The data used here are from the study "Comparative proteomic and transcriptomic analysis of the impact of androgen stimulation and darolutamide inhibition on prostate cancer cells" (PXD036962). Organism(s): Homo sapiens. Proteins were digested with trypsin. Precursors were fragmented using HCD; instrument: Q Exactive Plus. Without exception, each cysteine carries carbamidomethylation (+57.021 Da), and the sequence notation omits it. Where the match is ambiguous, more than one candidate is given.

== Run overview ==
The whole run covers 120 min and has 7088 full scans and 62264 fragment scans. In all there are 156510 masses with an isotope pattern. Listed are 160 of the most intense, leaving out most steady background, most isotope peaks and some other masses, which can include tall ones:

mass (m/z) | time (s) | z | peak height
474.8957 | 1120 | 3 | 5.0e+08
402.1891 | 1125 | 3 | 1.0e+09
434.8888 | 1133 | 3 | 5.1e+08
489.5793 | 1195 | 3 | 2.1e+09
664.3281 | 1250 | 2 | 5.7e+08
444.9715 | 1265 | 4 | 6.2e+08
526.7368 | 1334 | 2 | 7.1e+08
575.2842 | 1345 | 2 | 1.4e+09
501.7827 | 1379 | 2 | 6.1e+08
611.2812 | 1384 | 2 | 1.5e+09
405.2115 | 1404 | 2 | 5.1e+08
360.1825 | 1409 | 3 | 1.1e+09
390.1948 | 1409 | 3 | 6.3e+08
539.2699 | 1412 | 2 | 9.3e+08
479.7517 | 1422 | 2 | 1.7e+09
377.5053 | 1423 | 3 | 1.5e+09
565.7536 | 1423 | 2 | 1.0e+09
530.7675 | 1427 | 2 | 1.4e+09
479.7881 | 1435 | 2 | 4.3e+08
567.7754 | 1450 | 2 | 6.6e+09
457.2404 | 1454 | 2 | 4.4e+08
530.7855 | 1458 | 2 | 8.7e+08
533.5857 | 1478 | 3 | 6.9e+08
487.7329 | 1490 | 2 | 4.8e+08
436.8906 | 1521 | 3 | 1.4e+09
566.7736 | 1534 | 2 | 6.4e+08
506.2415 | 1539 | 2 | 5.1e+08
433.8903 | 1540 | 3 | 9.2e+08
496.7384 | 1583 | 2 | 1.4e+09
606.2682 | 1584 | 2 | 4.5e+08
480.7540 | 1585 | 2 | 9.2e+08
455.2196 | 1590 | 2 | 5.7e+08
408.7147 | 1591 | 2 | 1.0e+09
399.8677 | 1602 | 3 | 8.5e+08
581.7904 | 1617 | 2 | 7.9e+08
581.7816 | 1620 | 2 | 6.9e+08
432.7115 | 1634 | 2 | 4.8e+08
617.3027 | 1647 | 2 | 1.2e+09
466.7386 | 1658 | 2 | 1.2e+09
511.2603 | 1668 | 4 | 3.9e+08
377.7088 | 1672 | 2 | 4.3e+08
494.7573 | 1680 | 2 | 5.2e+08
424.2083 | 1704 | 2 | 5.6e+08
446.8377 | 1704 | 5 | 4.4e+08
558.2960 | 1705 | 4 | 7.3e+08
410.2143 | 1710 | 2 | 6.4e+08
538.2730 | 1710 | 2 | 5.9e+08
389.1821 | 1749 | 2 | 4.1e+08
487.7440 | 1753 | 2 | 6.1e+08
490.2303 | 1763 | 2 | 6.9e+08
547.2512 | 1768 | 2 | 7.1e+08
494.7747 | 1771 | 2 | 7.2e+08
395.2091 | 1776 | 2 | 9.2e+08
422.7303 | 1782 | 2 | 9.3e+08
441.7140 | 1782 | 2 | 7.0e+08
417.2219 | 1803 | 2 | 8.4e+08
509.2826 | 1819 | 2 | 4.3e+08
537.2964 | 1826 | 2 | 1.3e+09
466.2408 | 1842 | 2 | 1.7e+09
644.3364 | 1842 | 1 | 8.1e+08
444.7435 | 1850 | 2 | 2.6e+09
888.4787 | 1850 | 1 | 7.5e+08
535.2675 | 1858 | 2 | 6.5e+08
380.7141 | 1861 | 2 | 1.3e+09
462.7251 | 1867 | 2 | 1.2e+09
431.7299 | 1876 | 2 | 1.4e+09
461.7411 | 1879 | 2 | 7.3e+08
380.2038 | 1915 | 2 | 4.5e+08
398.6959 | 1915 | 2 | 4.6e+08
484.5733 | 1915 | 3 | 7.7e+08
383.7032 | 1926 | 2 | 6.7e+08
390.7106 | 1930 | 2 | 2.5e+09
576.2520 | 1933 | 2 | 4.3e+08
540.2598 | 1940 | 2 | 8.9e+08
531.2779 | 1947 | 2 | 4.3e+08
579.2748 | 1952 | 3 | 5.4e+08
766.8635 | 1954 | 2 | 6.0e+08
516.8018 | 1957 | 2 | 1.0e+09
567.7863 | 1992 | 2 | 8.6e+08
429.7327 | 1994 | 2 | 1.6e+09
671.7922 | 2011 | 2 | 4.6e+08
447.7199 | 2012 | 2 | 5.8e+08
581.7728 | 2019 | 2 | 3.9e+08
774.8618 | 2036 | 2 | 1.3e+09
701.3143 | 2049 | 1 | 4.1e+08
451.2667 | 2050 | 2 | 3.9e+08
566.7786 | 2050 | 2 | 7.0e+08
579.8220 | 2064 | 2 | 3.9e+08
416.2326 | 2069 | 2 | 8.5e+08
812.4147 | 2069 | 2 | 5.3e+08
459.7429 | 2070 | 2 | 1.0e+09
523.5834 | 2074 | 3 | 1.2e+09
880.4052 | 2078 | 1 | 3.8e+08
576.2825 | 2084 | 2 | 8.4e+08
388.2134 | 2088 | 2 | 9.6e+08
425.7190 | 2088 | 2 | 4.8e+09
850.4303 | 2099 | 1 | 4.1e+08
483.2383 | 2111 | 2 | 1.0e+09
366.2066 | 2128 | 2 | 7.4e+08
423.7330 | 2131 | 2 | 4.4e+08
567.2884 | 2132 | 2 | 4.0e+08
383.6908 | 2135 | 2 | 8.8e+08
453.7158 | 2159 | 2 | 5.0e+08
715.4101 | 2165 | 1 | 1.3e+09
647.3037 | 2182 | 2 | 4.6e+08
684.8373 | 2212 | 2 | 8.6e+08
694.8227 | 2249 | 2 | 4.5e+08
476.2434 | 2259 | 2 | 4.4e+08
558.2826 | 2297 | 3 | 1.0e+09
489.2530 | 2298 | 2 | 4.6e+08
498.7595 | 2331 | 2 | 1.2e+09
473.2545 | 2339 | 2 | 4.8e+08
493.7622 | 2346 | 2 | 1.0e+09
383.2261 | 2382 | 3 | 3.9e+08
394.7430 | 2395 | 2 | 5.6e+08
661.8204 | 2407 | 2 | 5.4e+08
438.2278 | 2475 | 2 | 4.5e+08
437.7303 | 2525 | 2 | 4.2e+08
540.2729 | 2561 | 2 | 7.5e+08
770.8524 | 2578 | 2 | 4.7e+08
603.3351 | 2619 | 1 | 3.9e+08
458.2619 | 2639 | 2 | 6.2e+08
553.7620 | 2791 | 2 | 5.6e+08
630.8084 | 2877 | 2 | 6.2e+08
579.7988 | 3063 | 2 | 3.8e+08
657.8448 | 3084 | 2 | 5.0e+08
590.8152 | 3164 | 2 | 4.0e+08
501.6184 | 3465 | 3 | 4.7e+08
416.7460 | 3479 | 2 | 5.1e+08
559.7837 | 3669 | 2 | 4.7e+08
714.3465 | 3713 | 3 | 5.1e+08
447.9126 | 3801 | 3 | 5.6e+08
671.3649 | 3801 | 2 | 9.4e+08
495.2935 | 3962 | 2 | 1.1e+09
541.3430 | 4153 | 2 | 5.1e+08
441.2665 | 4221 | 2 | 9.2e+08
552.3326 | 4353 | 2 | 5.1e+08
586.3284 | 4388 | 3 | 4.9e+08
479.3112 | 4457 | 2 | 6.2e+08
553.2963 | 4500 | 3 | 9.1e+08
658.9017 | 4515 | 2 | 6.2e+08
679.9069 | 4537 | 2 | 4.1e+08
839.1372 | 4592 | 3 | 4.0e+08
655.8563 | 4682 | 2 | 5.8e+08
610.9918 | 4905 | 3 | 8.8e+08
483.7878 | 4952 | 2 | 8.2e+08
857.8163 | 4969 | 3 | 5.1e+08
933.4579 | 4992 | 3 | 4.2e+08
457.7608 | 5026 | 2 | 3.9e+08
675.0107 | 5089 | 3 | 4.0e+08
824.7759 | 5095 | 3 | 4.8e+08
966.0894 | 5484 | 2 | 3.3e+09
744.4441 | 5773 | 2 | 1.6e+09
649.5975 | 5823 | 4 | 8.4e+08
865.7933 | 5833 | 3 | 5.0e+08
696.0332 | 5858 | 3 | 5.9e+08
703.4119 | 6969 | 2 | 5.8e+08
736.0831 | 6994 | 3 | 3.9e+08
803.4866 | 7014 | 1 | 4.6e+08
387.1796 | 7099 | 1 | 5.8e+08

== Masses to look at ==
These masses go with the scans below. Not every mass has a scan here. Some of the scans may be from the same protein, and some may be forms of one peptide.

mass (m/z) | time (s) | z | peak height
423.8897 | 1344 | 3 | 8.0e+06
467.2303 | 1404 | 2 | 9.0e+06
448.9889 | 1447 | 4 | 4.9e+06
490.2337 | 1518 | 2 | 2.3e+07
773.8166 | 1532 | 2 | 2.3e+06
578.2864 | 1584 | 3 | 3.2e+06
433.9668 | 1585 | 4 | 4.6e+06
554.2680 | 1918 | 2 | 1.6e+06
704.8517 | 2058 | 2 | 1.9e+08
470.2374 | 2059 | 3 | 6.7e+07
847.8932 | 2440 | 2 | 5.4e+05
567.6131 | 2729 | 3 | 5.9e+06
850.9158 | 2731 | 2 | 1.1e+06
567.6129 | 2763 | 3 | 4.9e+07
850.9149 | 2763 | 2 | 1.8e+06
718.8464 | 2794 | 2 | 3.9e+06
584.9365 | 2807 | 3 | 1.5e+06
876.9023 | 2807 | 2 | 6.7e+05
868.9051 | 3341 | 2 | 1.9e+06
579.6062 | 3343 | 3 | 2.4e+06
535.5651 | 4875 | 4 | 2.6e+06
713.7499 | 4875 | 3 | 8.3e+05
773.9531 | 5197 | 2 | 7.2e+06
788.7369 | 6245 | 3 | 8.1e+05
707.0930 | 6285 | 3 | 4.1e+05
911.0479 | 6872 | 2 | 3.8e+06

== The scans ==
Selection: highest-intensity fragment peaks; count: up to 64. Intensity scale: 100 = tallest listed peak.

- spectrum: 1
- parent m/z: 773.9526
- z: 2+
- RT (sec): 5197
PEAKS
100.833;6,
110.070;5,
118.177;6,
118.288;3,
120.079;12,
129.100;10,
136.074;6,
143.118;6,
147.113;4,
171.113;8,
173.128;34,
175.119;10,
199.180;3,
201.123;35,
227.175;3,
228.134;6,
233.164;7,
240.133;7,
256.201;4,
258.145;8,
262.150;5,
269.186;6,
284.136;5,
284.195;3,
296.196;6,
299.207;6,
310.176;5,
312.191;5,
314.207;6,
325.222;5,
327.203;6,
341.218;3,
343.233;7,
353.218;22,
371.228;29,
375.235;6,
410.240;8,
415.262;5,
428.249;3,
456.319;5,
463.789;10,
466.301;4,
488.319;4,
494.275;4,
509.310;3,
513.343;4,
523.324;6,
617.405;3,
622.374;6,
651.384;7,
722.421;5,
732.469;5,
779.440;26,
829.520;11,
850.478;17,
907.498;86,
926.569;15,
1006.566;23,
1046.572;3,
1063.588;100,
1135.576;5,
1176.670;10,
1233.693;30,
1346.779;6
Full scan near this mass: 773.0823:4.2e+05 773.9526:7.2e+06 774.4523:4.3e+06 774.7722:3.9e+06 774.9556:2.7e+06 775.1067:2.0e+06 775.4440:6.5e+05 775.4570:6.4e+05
Putative peptide: SIIGIGVGAGAYILSR
Match probability: 0.99
Protein: Protein NDRG3 (NDRG3, Q9UGV2)
Fragment assignments:
ion	m/z
immonium Y	136.074
internal-IG-28	143.118
internal-IG	171.113
a2	173.128
y1	175.119
internal-II-28	199.180
b2	201.123
internal-II	227.175
internal-GIG	228.134
y2	262.150
internal-IIG	284.195
b3-18	296.196
b3	314.207
internal-GIGV	327.203
internal-IGIG	341.218
a4	343.233
b4-18	353.218
b4	371.228
y3	375.235
b5-18	466.301
y4	488.319
b6-18	523.324
y5	651.384
y6	722.421
y7	779.440
y8	850.478
y9	907.498
y10	1006.566
y11	1063.588
y12	1176.670
y13	1233.693
y14	1346.779

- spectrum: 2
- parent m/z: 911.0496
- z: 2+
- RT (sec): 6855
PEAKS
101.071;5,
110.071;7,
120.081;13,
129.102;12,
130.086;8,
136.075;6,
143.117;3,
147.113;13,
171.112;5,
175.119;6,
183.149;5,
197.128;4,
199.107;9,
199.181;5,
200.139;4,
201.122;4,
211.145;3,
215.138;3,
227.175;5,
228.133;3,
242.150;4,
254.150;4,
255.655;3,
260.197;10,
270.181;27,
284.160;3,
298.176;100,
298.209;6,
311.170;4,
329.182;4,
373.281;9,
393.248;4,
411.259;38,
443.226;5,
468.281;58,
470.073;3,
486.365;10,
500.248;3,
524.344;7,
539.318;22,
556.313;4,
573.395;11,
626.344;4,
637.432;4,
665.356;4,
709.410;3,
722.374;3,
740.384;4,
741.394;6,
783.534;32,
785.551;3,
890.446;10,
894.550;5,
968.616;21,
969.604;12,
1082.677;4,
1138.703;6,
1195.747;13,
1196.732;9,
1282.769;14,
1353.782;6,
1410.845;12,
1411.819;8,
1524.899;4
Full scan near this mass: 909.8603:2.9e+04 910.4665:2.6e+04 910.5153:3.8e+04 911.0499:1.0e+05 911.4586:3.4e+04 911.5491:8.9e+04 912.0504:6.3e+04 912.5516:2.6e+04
Putative peptide: [+27.9949]-VAVLGASGGIGQPLSLLLK
Match probability: 0.90
Protein: Malate dehydrogenase, mitochondrial (MDH2, P40926)
Fragment assignments:
ion	m/z
immonium Q	101.071
y1-18	129.102
y1-17	130.086
y1	147.113
a2	171.112
internal-PL-28	183.149
b2	199.107
internal-LL-28	199.181
internal-LS	201.122
internal-PL	211.145
internal-LL	227.175
internal-GGI	228.133
internal-LGA	242.150
y2	260.197
a3	270.181
b3	298.176
internal-LGAS	329.182
y3	373.281
b4-18	393.248
b4	411.259
b5	468.281
y4	486.365
internal-PLSLL	524.344
b6	539.318
y5	573.395
b7	626.344
b8-18	665.356
b9-18	722.374
b9	740.384
y7	783.534
y9	968.616
y11	1138.703
y12	1195.747
y13	1282.769
y15	1410.845

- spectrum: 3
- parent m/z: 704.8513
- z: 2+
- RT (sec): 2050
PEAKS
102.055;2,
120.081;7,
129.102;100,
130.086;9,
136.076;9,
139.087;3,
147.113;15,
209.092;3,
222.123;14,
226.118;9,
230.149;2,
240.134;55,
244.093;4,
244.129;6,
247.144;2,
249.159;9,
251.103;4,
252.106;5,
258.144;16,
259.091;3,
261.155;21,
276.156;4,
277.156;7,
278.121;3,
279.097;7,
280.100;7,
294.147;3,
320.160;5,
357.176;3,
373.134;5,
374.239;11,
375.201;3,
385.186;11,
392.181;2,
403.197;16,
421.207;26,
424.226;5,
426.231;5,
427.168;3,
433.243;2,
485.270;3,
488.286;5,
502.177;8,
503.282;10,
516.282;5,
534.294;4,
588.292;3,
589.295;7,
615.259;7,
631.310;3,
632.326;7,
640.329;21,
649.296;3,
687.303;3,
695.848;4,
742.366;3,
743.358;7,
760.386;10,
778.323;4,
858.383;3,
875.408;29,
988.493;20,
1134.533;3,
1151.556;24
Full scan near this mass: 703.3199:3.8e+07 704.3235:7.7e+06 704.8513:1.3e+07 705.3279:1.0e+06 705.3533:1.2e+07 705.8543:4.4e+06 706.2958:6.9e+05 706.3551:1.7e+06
Putative peptide: EKYIDQEELNK
Match probability: 0.99
Protein: Heat shock protein HSP 90-beta (HSP90AB1, P08238) (or a close relative)
Fragment assignments:
ion	m/z
a1	102.055
y1-18	129.102
y1-17	130.086
immonium Y	136.076
y1	147.113
a2	230.149
b2-18	240.134
internal-DQ	244.093
y2-17	244.129
internal-YI-28	249.159
b2	258.144
internal-EE	259.091
y2	261.155
internal-YI	277.156
internal-IDQ	357.176
internal-DQE	373.134
y3	374.239
internal-YID	392.181
b3-18	403.197
b3	421.207
y4-18	485.270
internal-DQEE	502.177
y4	503.282
b4-18	516.282
b4	534.294
b5-18	631.310
y5	632.326
y10(2+)	640.329
precursor-18(2+)	695.848
y6-18	742.366
y6-17	743.358
y6	760.386
y7-17	858.383
y7	875.408
y8	988.493
y9-17	1134.533
y9	1151.556

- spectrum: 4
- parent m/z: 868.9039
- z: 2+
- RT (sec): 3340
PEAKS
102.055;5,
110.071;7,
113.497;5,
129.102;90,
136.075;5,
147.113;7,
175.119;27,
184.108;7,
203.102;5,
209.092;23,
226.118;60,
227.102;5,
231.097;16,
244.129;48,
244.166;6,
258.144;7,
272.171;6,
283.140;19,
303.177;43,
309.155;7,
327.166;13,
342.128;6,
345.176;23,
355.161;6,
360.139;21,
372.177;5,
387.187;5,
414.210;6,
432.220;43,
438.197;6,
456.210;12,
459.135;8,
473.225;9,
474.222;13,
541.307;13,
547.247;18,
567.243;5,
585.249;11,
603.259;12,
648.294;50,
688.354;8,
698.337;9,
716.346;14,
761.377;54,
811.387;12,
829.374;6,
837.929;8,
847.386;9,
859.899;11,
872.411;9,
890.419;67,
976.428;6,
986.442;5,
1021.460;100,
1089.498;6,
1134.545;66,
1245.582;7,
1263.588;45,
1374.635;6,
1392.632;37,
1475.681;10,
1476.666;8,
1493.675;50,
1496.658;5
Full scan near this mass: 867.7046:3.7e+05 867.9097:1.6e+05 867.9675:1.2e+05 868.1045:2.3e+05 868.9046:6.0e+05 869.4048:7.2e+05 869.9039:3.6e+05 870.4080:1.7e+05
Putative peptide: DKTEELMELTDEQR
Match probability: 0.99
Protein: Ubiquitin carboxyl-terminal hydrolase 47 (USP47, Q96K76)
Fragment assignments:
ion	m/z
immonium E	102.055
y1	175.119
internal-TE-28	203.102
b2-18	226.118
b2-17	227.102
internal-TE	231.097
b2	244.129
y2	303.177
b3-18	327.166
internal-TEE-18	342.128
b3	345.176
internal-TEE	360.139
internal-EEL	372.177
y3-18	414.210
y3	432.220
b4-18	456.210
internal-TEEL	473.225
b4	474.222
y4	547.247
b5-18	585.249
b5	603.259
y5	648.294
a6	688.354
b6-18	698.337
b6	716.346
y6	761.377
y13(2+)	811.387
b7-18	829.374
b7	847.386
precursor-18(2+)	859.899
y7-18	872.411
y7	890.419
b8	976.428
y8	1021.460
y9	1134.545
y10-18	1245.582
y10	1263.588
y11	1392.632
y12	1493.675

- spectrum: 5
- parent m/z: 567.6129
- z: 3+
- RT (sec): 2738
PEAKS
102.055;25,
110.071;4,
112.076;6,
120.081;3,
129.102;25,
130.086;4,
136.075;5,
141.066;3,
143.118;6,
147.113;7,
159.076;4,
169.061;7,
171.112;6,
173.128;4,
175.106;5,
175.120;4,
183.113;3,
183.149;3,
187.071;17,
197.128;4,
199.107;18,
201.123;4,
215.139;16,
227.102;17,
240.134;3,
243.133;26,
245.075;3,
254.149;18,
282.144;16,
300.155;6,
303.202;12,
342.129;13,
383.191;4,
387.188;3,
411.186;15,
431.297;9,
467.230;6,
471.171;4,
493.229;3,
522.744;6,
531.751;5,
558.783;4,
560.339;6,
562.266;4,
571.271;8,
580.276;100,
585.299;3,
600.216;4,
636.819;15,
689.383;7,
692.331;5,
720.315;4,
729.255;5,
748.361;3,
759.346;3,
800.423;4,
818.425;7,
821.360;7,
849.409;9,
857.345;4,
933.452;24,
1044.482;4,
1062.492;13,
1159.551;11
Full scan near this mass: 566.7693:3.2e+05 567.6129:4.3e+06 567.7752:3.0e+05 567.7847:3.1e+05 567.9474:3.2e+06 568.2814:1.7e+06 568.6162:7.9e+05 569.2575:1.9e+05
Putative peptide: EGLELPEDEEEKK[+27.9949]K
Match probability: 0.85
Alternatives: none of these (0.15)
Protein: Heat shock protein HSP 90-beta (HSP90AB1, P08238) (or a close relative)
Fragment assignments:
ion	m/z
a1	102.055
y1-18	129.102
y1-17	130.086
internal-GL-28	143.118
y1	147.113
a2	159.076
b2-18	169.061
internal-GL	171.112
b2	187.071
internal-PE-28	199.107
internal-LE-28	215.139
internal-PE	227.102
internal-LE	243.133
internal-ED	245.075
b3-18	282.144
b3	300.155
y2	303.202
internal-PED	342.129
internal-EEK	387.188
b4-18	411.186
y3	431.297
y7(2+)	467.230
internal-PEDE	471.171
y8-18(2+)	522.744
y8(2+)	531.751
y4	560.339
y9-18(2+)	571.271
y9(2+)	580.276
internal-PEDEE	600.216
y10(2+)	636.819
y5	689.383
y11-18(2+)	692.331
internal-PEDEEE	729.255
y6	818.425
y7	933.452
y8-18	1044.482
y8	1062.492
y9	1159.551

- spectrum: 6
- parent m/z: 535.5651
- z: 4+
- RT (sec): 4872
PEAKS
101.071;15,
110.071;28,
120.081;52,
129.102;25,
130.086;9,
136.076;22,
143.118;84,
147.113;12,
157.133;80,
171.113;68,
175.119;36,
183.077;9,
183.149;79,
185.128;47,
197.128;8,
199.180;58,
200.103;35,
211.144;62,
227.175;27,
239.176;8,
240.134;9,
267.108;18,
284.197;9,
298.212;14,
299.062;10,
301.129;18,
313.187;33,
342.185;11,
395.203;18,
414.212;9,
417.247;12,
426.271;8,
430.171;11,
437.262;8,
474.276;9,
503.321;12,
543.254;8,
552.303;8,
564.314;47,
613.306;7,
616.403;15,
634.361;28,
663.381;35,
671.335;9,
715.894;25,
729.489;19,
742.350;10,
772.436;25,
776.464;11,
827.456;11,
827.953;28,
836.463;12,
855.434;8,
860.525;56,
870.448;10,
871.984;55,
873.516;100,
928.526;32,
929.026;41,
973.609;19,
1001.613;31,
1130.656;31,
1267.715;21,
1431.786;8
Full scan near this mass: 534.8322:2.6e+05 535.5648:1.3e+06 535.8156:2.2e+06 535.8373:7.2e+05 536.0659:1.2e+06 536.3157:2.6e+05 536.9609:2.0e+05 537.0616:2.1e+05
Putative peptide: VAILAQLYHEKPLVFLER
Match probability: 0.99
Protein: Coiled-coil domain-containing protein 97 (CCDC97, Q96F63)
Fragment assignments:
ion	m/z
immonium Q	101.071
immonium H	110.071
immonium F	120.081
immonium Y	136.076
a2	143.118
internal-AI-28	157.133
b2	171.113
y1	175.119
internal-PL-28	183.149
internal-AI	185.128
internal-IL-28	199.180
internal-AQ	200.103
internal-PL	211.144
internal-IL	227.175
internal-HE	267.108
b3	284.197
internal-AIL	298.212
internal-YH	301.129
internal-LAQ	313.187
internal-HEK	395.203
internal-LYH	414.212
y3	417.247
internal-ILAQ	426.271
internal-YHE	430.171
y7(2+)	437.262
internal-LYHE	543.254
y4	564.314
y10(2+)	634.361
y5	663.381
y11(2+)	715.894
y12(2+)	772.436
y6	776.464
y13-18(2+)	827.456
y13-17(2+)	827.953
y13(2+)	836.463
y14(2+)	871.984
y7	873.516
y15(2+)	928.526
y15(2+) iso1	929.026
y8	1001.613
y9	1130.656
y10	1267.715

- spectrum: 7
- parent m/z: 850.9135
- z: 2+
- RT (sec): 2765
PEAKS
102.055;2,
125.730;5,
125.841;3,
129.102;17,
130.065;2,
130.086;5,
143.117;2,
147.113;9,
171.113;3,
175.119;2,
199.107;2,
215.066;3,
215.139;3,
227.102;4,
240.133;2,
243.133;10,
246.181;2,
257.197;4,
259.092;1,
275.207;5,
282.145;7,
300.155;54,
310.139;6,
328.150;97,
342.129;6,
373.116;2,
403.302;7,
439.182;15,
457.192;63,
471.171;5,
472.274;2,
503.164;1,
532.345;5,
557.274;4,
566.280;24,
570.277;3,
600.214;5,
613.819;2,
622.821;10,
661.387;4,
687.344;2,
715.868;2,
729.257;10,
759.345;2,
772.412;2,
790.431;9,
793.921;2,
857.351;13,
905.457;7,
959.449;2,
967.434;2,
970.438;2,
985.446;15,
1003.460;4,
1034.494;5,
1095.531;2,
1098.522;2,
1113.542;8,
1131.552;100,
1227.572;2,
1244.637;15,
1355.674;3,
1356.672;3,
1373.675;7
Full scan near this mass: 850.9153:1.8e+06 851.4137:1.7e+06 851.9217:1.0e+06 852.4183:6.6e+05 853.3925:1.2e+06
Putative peptide: [+27.9949]-EGLELPEDEEEKKK
Match probability: 0.85
Alternatives: none of these (0.15)
Protein: Heat shock protein HSP 90-beta (HSP90AB1, P08238) (or a close relative)
Fragment assignments:
ion	m/z
immonium E	102.055
y1-18	129.102
y1-17	130.086
internal-GL-28	143.117
y1	147.113
internal-GL	171.113
internal-PE-28	199.107
b2	215.066
internal-LE-28	215.139
internal-PE	227.102
internal-LE	243.133
y2-18	257.197
internal-EE	259.092
y2	275.207
a3	300.155
b3-18	310.139
b3	328.150
internal-PED	342.129
y3	403.302
b4-18	439.182
b4	457.192
internal-PEDE	471.171
internal-EDEE	503.164
y4	532.345
y9-18(2+)	557.274
y9(2+)	566.280
b5	570.277
internal-PEDEE	600.214
y10-18(2+)	613.819
y10(2+)	622.821
y5	661.387
y11(2+)	687.344
internal-PEDEEE	729.257
y6-18	772.412
y6	790.431
y7	905.457
y8	1034.494
y9-18	1113.542
y9	1131.552
y10	1244.637
y11-18	1355.674
y11-18 iso1	1356.672
y11	1373.675

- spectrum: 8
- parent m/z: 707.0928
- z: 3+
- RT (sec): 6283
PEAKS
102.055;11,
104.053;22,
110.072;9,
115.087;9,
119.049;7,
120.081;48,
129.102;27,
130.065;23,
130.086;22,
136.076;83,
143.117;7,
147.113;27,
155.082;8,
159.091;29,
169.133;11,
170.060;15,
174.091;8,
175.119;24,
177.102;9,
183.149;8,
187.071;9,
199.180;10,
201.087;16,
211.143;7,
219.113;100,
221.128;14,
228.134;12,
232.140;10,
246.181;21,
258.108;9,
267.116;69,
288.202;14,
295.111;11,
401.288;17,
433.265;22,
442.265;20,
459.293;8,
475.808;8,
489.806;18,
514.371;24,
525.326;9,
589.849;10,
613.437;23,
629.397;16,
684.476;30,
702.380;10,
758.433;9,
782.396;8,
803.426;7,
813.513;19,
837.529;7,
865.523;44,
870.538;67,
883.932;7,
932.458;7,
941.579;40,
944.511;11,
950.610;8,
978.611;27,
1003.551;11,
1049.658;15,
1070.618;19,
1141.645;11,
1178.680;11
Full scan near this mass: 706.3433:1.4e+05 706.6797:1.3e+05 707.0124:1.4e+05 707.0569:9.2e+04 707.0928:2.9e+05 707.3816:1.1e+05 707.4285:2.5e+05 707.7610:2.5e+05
Putative peptide: no peptide assigned

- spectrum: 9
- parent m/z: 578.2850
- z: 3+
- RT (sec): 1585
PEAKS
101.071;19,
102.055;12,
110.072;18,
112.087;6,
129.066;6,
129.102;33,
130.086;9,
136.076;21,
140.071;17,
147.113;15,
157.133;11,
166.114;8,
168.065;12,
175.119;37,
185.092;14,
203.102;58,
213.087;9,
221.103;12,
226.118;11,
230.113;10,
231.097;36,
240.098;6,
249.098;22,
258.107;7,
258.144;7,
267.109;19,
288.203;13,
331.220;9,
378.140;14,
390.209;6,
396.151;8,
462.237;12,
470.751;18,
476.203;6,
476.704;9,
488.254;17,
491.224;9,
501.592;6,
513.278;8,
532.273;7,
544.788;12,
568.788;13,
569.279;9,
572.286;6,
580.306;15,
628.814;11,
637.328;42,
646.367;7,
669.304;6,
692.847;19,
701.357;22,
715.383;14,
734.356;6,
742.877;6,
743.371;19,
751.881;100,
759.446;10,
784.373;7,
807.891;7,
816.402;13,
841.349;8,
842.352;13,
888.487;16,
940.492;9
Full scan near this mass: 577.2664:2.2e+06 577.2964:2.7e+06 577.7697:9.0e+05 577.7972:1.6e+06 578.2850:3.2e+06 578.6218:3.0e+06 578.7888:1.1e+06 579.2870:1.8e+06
Putative peptide: TETQNALKEEEERR
Match probability: 0.99
Protein: Transcriptional regulator ATRX (ATRX, P46100)
Fragment assignments:
ion	m/z
immonium Q	101.071
immonium E	102.055
immonium R-17	112.087
y2(2+)	166.114
y1	175.119
a2	203.102
b2-18	213.087
internal-TQ	230.113
b2	231.097
internal-KE	258.144
y2	331.220
y12(3+)	501.592
y8(2+)	544.788
precursor-18(3+)	572.286
y9(2+)	580.306
y10-17(2+)	628.814
y10(2+)	637.328
y11-17(2+)	692.847
y11(2+)	701.357
y12-18(2+)	742.877
y12-17(2+)	743.371
y12(2+)	751.881
y13-17(2+)	807.891
y13(2+)	816.402

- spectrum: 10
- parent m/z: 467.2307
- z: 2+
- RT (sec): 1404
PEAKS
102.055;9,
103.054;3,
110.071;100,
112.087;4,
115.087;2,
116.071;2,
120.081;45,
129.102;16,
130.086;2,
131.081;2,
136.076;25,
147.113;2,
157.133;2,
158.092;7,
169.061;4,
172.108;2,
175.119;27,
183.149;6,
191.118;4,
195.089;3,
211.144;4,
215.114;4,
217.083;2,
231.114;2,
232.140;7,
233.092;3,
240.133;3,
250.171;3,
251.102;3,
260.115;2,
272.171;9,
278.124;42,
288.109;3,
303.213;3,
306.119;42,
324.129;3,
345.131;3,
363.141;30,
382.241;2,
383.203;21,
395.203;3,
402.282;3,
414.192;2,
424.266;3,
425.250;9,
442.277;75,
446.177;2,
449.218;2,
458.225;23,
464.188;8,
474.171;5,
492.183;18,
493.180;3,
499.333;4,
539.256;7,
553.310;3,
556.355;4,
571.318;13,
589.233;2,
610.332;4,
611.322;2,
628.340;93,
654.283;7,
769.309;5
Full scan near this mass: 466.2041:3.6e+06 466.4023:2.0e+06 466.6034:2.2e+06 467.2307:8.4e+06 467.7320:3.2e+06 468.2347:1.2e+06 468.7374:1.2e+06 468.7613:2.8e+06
Putative peptide: AD[-18.0106]HGEPIGR
Match probability: 0.90
Protein: Heat shock protein HSP 90-beta (HSP90AB1, P08238) (or a close relative)
Fragment assignments:
ion	m/z
immonium E	102.055
immonium H	110.071
immonium R-17	112.087
y1-17	158.092
b2	169.061
y1	175.119
internal-PI-28	183.149
internal-HG	195.089
internal-PI	211.144
y2-17	215.114
y2	232.140
a3	278.124
b3-18	288.109
b3	306.119
internal-HGE	324.129
b4-18	345.131
b4	363.141
y7(2+)	383.203
y4-18	424.266
y4-17	425.250
y4	442.277
precursor-18(2+)	458.225
a5	464.188
b5-18	474.171
b5	492.183
y5-18	553.310
y5	571.318
b6	589.233
y6-18	610.332
y6	628.340

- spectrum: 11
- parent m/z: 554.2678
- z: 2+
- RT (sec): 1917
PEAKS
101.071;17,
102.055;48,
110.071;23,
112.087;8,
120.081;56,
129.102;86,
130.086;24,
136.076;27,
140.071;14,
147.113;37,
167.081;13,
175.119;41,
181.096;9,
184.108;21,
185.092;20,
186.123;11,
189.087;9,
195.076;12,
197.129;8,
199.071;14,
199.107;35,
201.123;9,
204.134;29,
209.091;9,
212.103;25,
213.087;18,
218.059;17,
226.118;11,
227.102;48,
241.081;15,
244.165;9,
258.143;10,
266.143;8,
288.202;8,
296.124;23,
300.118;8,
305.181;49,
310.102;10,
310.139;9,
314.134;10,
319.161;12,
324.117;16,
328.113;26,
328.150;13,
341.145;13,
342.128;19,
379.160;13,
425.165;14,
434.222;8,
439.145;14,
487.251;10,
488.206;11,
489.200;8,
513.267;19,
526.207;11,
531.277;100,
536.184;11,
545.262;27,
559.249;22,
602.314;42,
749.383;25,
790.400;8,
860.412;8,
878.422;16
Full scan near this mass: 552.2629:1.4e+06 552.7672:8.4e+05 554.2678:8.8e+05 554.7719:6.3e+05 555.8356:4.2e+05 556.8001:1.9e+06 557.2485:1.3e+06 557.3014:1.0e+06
Putative peptide: QTEFAPETGK
Match probability: 0.99
Protein: ARL14 effector protein (ARL14EP, Q8N8R7)
Fragment assignments:
ion	m/z
a1	101.071
immonium E	102.055
immonium F	120.081
y1-18	129.102
y1-17	130.086
y1	147.113
y2-18	186.123
internal-PE-28	199.107
y2	204.134
internal-PE-18	209.091
b2-18	212.103
b2-17	213.087
internal-PE	227.102
y5(2+)	266.143
y3	305.181
internal-PET-18	310.139
internal-PET	328.150
b3-18	341.145
b3-17	342.128
y4	434.222
b4-17	489.200
y5-18	513.267
y5	531.277
precursor-18(2+)	545.262
b5-18	559.249
y6	602.314
y7	749.383
y8-18	860.412
y8	878.422

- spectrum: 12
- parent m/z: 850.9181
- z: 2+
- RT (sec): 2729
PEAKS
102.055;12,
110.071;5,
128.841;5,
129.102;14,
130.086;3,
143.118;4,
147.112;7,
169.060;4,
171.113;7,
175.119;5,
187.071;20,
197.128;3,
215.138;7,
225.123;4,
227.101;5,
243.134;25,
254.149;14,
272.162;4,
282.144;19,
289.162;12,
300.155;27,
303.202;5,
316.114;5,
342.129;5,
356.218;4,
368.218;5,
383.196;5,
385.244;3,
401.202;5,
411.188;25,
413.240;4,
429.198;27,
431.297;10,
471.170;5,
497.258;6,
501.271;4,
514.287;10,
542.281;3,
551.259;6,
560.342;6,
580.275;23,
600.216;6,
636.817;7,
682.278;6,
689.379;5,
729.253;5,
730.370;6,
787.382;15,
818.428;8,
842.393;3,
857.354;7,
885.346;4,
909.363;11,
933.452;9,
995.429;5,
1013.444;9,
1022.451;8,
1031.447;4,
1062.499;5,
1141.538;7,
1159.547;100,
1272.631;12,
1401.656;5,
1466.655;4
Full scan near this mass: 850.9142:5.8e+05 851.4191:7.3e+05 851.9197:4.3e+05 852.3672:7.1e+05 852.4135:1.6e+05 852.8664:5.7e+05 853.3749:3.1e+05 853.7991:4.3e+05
Same neutral mass as scan 5, in a different charge state and at about the same time. The peaks in common include that scan's y4, y5, y6, y7, y8, y9, y9(2+) and y10(2+).
Putative peptide: EGLELPEDEEEKK[+27.9949]K
Match probability: 0.85
Alternatives: none of these (0.15)
Protein: Heat shock protein HSP 90-beta (HSP90AB1, P08238) (or a close relative)
Fragment assignments:
ion	m/z
a1	102.055
y1-18	129.102
y1-17	130.086
internal-GL-28	143.118
y1	147.112
b2-18	169.060
internal-GL	171.113
b2	187.071
internal-LE-28	215.138
internal-LE-18	225.123
internal-PE	227.101
internal-LE	243.134
a3	272.162
b3-18	282.144
b3	300.155
y2	303.202
internal-PED	342.129
internal-LEL	356.218
a4	401.202
b4-18	411.188
internal-GLEL	413.240
b4	429.198
y3	431.297
internal-PEDE	471.170
a5	514.287
b5	542.281
y4	560.342
y9(2+)	580.275
internal-PEDEE	600.216
y10(2+)	636.817
y5	689.379
internal-PEDEEE	729.253
y6	818.428
precursor-17(2+)	842.393
y7	933.452
y8	1062.499
y9-18	1141.538
y9	1159.547
y10	1272.631

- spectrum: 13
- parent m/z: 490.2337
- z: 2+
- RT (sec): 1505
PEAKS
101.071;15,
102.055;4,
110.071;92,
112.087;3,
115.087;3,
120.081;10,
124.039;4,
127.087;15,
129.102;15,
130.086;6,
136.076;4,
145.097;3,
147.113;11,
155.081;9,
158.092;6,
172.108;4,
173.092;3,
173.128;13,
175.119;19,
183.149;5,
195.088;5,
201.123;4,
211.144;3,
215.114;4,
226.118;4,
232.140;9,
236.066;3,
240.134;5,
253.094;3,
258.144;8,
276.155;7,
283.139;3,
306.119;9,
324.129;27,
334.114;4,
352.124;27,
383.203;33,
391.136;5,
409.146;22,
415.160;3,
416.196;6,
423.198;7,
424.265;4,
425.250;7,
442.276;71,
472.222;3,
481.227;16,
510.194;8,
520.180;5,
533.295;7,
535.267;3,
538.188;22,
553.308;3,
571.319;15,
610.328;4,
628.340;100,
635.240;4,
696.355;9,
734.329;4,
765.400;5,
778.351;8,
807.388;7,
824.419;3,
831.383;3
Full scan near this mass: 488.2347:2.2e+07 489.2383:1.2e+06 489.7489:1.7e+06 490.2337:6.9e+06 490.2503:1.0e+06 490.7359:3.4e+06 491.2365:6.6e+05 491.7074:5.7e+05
Compared with scan 10, the neutral mass is about 46.01 Da heavier. Recurring here: scan 10's y1, y2, y4, y5, y6 and y7(2+). Moved by the same mass: that scan's b3 to 352.124, b4 to 409.146, b5 to 538.188, b6 to 635.240.
Putative peptide: [+27.9949]-ADHGEPIGR
Match probability: 0.90
Protein: Heat shock protein HSP 90-beta (HSP90AB1, P08238) (or a close relative)
Fragment assignments:
ion	m/z
immonium E	102.055
immonium H	110.071
immonium R-17	112.087
y1-17	158.092
y1	175.119
internal-PI-28	183.149
internal-HG	195.088
internal-PI	211.144
y2-17	215.114
y2	232.140
internal-DH	253.094
a3	324.129
b3-18	334.114
b3	352.124
y7(2+)	383.203
b4-18	391.136
b4	409.146
y4-18	424.265
y4-17	425.250
y4	442.276
precursor-18(2+)	481.227
a5	510.194
b5-18	520.180
b5	538.188
y5-18	553.308
y5	571.319
y6-18	610.328
y6	628.340
b6	635.240
y7	765.400

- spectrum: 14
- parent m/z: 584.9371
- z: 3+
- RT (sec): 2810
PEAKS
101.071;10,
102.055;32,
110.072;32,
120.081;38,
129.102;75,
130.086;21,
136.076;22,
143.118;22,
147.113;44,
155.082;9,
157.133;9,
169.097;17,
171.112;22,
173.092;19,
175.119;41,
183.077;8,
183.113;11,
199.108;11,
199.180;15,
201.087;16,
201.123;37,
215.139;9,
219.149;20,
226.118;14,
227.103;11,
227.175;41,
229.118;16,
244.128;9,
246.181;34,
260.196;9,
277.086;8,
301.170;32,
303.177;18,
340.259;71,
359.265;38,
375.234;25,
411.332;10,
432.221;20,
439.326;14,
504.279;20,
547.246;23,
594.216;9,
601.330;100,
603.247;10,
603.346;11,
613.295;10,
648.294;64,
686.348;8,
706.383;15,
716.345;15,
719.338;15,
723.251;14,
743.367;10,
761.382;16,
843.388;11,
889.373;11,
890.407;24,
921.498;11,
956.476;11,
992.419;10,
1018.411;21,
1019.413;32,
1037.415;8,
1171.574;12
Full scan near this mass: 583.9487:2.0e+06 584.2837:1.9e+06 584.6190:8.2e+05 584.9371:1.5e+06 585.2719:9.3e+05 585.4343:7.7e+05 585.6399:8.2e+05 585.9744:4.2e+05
Compared with scan 4, the neutral mass is about 16.00 Da heavier. Shared peaks include that scan's b2, b6, y1, y2, y3, y4, y5 and y6. Moved by the same mass: scan 4's b8 to 992.419.
Putative peptide: DKTEELM[+15.9949]ELTDEQR
Match probability: 0.99
Protein: Ubiquitin carboxyl-terminal hydrolase 47 (USP47, Q96K76)
Fragment assignments:
ion	m/z
immonium Q	101.071
immonium E	102.055
b3(2+)	173.092
y1	175.119
b2-18	226.118
b2-17	227.103
b2	244.128
y2	303.177
y3	432.221
y4	547.246
y5	648.294
b6	716.345
y6-18	743.367
y6	761.382
b8	992.419

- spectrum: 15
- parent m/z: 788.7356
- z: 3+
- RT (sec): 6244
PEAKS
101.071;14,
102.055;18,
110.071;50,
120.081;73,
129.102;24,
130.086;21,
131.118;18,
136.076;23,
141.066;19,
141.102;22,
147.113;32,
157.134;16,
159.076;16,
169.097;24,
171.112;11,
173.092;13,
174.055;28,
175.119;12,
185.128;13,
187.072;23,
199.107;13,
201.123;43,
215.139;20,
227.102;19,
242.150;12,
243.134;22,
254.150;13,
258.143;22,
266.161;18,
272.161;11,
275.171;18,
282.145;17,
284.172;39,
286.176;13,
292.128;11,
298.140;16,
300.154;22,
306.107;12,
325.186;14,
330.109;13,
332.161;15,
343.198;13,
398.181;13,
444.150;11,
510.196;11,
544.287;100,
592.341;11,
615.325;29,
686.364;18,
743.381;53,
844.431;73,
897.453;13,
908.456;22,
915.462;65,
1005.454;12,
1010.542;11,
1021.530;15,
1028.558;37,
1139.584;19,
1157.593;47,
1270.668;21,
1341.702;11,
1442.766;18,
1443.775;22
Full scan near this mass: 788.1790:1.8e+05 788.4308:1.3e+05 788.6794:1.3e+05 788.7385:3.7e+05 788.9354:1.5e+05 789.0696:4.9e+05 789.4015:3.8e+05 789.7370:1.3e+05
Putative peptide: ADIW[+31.9898]SFGITAIELATGAAPYHK
Match probability: 0.85
Alternatives: none of these (0.15)
Protein: Serine/threonine-protein kinase OSR1 (OXSR1, O95747)
Fragment assignments:
ion	m/z
immonium E	102.055
immonium H	110.071
immonium F	120.081
y1-18	129.102
y1-17	130.086
immonium Y	136.076
internal-AP-28	141.102
y1	147.113
internal-AI-28	157.134
a2	159.076
internal-AP	169.097
internal-GI	171.112
internal-TA	173.092
internal-AI	185.128
b2	187.072
internal-IT	215.139
internal-IE	243.134
y2-18	266.161
a3	272.161
b3-18	282.145
y2	284.172
internal-ITA	286.176
internal-SFG	292.128
b3	300.154
internal-W[+31.9898]S	306.107
internal-IW[+31.9898]	332.161
internal-GITA	343.198
internal-PYH	398.181
internal-W[+31.9898]SFG	510.196
y4	544.287
y5	615.325
y6	686.364
y7	743.381
y8	844.431
y9-18	897.453
y9	915.462
b9-18	1005.454
y10-18	1010.542
y10	1028.558
y11-18	1139.584
y11	1157.593
y12	1270.668
y13	1341.702
y14	1442.766
y14 iso1	1443.775

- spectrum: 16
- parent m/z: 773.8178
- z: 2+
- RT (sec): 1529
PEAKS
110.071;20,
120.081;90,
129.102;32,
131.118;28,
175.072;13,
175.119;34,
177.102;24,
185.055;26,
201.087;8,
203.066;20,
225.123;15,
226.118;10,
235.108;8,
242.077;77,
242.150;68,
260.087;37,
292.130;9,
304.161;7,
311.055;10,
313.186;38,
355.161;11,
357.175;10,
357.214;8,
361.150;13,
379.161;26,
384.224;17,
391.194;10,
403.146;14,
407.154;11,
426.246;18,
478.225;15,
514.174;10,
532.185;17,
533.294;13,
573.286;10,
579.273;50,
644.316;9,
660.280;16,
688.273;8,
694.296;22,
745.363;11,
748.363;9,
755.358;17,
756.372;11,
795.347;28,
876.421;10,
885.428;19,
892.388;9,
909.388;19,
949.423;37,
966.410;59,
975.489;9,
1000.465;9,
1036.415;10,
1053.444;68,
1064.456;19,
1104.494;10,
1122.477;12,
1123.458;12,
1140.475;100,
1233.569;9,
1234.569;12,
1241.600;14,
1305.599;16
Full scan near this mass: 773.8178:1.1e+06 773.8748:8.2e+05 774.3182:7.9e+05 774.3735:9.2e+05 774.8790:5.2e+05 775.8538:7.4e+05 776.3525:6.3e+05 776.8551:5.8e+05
Putative peptide: DSGFSSGNTDTSSER
Match probability: 0.99
Protein: Mitogen-activated protein kinase kinase kinase 20 (MAP3K20, Q9NYL2)
Fragment assignments:
ion	m/z
immonium F	120.081
a2	175.072
y1	175.119
b2-18	185.055
b2	203.066
internal-FS	235.108
b3-18	242.077
b3	260.087
internal-SGF	292.130
y2	304.161
a4	379.161
y3	391.194
b4	407.154
y4	478.225
y5	579.273
y6	694.296
y7	795.347
y8	909.388
y9	966.410
y10-17	1036.415
y10	1053.444
y11-17	1123.458
y11	1140.475
Likely also present: LQAAVDGPM[+15.9949]DKKEE, charge 2, m/z 773.87; its peaks: b2 242.150, b3 313.186, b4 384.224, y4 533.294, y8 949.423, y9 1064.456, y12 1305.599

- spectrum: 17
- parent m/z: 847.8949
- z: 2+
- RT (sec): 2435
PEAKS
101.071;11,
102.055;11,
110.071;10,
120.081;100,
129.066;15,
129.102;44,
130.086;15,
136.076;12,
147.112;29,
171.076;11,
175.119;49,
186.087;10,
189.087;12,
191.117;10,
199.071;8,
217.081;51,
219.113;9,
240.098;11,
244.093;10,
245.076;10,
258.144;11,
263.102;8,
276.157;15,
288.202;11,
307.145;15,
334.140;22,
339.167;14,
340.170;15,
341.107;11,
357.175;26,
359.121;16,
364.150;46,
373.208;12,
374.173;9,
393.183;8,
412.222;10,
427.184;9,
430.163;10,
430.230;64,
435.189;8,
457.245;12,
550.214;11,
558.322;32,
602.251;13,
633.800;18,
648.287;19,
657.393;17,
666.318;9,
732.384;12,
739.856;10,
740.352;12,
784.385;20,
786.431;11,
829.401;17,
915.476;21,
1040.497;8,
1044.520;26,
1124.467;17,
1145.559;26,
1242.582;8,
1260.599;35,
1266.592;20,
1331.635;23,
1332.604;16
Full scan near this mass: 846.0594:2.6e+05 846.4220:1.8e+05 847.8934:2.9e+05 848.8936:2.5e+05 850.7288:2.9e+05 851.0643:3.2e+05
Putative peptide: TDFADTEEEVKGPEK
Match probability: 0.99
Protein: Isoform 5 of Synaptotagmin-like protein 2 (SYTL2, Q9HCH5-7)
Fragment assignments:
ion	m/z
immonium E	102.055
immonium F	120.081
y1-18	129.102
y1-17	130.086
y1	147.112
a2	189.087
internal-FA-28	191.117
b2-18	199.071
b2	217.081
internal-FA	219.113
y2-18	258.144
internal-DF	263.102
y2	276.157
internal-DFA	334.140
b3	364.150
y3	373.208
y4-18	412.222
y4	430.230
b4	435.189
b5	550.214
y5	558.322
y6	657.393
y12(2+)	666.318
y13(2+)	739.856
y13(2+) iso1	740.352
y7	786.431
y8	915.476
y9	1044.520
y10	1145.559
y11-18	1242.582
y11	1260.599
y12	1331.635

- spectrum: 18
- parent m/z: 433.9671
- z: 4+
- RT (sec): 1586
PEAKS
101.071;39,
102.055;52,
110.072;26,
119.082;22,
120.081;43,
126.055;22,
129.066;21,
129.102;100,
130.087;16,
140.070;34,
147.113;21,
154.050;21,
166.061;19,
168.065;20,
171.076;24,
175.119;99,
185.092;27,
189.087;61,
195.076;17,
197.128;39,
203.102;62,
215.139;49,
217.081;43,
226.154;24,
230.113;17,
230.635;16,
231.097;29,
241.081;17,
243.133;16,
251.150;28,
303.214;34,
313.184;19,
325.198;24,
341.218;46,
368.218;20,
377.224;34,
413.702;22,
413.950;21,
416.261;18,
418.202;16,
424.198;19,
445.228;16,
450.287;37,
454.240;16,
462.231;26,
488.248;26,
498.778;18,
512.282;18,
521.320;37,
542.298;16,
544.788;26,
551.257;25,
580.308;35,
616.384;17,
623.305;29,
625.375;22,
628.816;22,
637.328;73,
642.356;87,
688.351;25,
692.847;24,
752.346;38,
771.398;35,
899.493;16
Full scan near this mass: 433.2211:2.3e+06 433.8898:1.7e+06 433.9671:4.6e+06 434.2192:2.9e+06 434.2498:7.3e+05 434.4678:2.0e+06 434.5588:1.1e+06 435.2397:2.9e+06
The same neutral mass as scan 9, in a different charge state and at about the same time. The peaks in common include that scan's b2, y1, y8(2+), y9(2+) and y10(2+).
Putative peptide: TETQNALKEEEERR
Match probability: 0.99
Protein: Transcriptional regulator ATRX (ATRX, P46100)
Fragment assignments:
ion	m/z
immonium Q	101.071
immonium E	102.055
y1	175.119
a2	203.102
y3(2+)	230.635
b2	231.097
y6(2+)	424.198
y7(2+)	488.248
y8(2+)	544.788
y9(2+)	580.308
y10-17(2+)	628.816
y10(2+)	637.328
y11-17(2+)	692.847
Likely also present: SESPKEPEQLR, charge 3, m/z 433.89; its peaks: b2 217.081, y3 416.261, y5 642.356, y6 771.398, y7 899.493

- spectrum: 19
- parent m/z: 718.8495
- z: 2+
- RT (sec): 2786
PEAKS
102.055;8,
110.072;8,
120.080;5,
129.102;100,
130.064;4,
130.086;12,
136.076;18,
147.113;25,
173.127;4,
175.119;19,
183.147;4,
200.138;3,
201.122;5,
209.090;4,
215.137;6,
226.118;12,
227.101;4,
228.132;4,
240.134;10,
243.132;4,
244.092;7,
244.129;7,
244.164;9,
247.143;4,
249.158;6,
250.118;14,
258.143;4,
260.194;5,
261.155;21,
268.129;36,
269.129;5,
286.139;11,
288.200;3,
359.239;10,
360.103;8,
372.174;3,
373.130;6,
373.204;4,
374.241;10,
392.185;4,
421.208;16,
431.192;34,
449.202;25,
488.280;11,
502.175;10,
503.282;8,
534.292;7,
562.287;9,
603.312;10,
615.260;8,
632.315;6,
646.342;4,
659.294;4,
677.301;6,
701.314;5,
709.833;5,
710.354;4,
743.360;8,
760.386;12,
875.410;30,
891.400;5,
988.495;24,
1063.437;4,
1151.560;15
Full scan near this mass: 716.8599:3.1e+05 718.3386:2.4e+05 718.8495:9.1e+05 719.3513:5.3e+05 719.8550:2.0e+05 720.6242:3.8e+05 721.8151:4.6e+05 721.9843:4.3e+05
Relative to scan 3, the neutral mass is about 28.00 Da heavier. Shared peaks include that scan's y1, y2, y3, y4, y6, y7, y8 and y9. Shifted by that mass: that scan's b2 to 286.139, b3 to 449.202, b4 to 562.287.
Putative peptide: [+27.9949]-EKYIDQEELNK
Match probability: 0.90
Protein: Heat shock protein HSP 90-beta (HSP90AB1, P08238) (or a close relative)
Fragment assignments:
ion	m/z
immonium E	102.055
y1-18	129.102
y1-17	130.086
immonium Y	136.076
y1	147.113
internal-LN-28	200.138
internal-EL-28	215.137
internal-LN	228.132
internal-EL	243.132
internal-DQ	244.092
y2-17	244.129
a2	258.143
y2	261.155
b2-18	268.129
b2	286.139
internal-EEL	372.174
y3	374.241
a3	421.208
b3-18	431.192
b3	449.202
internal-DQEE	502.175
y4	503.282
a4	534.292
b4	562.287
y6-17	743.360
y6	760.386
y7	875.410
y8	988.495
y9	1151.560

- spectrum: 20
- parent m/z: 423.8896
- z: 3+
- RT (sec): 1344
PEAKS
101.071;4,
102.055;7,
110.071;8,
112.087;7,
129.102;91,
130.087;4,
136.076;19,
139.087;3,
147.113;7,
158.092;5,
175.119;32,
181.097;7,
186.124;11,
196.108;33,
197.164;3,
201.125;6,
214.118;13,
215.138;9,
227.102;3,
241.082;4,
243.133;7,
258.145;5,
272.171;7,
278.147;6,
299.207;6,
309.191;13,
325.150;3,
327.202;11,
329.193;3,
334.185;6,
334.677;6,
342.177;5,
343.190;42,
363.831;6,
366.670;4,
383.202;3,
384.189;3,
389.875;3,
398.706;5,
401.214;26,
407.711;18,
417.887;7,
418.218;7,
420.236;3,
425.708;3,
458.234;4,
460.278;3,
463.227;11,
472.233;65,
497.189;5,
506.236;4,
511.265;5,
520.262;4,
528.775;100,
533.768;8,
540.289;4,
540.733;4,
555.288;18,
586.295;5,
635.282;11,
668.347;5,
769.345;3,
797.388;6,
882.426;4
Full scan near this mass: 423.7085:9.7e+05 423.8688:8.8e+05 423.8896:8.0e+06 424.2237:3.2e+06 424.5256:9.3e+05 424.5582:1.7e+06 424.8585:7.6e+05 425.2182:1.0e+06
Putative peptide: [+27.9949]-GKLEEQRPER
Match probability: 0.85
Alternatives: none of these (0.15)
Protein: Translationally-controlled tumor protein (TPT1, P13693)
Fragment assignments:
ion	m/z
immonium Q	101.071
immonium E	102.055
immonium R-17	112.087
y1-17	158.092
y1	175.119
a2	186.124
b2-18	196.108
b2	214.118
internal-LE-28	215.138
internal-PE	227.102
internal-LE	243.133
a3	299.207
b3-18	309.191
b3	327.202
y5-18(2+)	334.185
y5-17(2+)	334.677
y5(2+)	343.190
y3-18	383.202
y3-17	384.189
y6-18(2+)	398.706
y3	401.214
y6(2+)	407.711
precursor-18(3+)	417.887
precursor-17(3+)	418.218
y7-18(2+)	463.227
y7(2+)	472.233
internal-EQRP	511.265
y8-17(2+)	520.262
y8(2+)	528.775
y4-17	540.289
y5-17	668.347
y6-17	797.388

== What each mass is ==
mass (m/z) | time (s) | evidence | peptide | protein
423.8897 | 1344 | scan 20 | [+27.9949]-GKLEEQRPER | TPT1
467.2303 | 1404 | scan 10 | AD[-18.0106]HGEPIGR | HSP90AB1 (or a close relative)
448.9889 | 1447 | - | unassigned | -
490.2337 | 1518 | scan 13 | [+27.9949]-ADHGEPIGR | HSP90AB1 (or a close relative)
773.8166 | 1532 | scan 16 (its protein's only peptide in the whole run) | DSGFSSGNTDTSSER | MAP3K20 (rests on one peptide)
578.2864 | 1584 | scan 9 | TETQNALKEEEERR | ATRX
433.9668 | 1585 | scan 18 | TETQNALKEEEERR | ATRX
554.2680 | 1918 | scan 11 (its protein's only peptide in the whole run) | QTEFAPETGK | ARL14EP (rests on one peptide)
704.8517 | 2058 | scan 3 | EKYIDQEELNK | HSP90AB1 (or a close relative)
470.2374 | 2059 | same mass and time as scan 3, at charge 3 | EKYIDQEELNK | HSP90AB1 (or a close relative)
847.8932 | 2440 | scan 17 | TDFADTEEEVKGPEK | SYTL2
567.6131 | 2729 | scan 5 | EGLELPEDEEEKK[+27.9949]K | HSP90AB1 (or a close relative)
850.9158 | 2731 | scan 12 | EGLELPEDEEEKK[+27.9949]K | HSP90AB1 (or a close relative)
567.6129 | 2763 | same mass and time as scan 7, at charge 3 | [+27.9949]-EGLELPEDEEEKKK | HSP90AB1 (or a close relative)
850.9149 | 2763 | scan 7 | [+27.9949]-EGLELPEDEEEKKK | HSP90AB1 (or a close relative)
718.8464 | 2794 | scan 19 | [+27.9949]-EKYIDQEELNK | HSP90AB1 (or a close relative)
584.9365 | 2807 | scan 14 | DKTEELM[+15.9949]ELTDEQR | USP47
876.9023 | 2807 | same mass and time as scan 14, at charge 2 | DKTEELM[+15.9949]ELTDEQR | USP47
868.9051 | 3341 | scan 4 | DKTEELMELTDEQR | USP47
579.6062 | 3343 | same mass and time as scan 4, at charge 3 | DKTEELMELTDEQR | USP47
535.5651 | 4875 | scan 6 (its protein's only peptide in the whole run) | VAILAQLYHEKPLVFLER | CCDC97 (rests on one peptide)
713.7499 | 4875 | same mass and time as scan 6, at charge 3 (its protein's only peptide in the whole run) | VAILAQLYHEKPLVFLER | CCDC97 (rests on one peptide)
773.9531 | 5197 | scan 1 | SIIGIGVGAGAYILSR | NDRG3
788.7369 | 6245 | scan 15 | ADIW[+31.9898]SFGITAIELATGAAPYHK | OXSR1
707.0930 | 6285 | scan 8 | unassigned | -
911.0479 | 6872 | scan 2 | [+27.9949]-VAVLGASGGIGQPLSLLLK | MDH2

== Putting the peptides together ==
- Scans 3, 5, 7, 10, 12, 13 and 19: 3 peptides of Heat shock protein HSP 90-beta (HSP90AB1, P08238). These scans cover residues 169-177, 274-284 and 539-552 of its 724 residues. Each could also come from a close relative.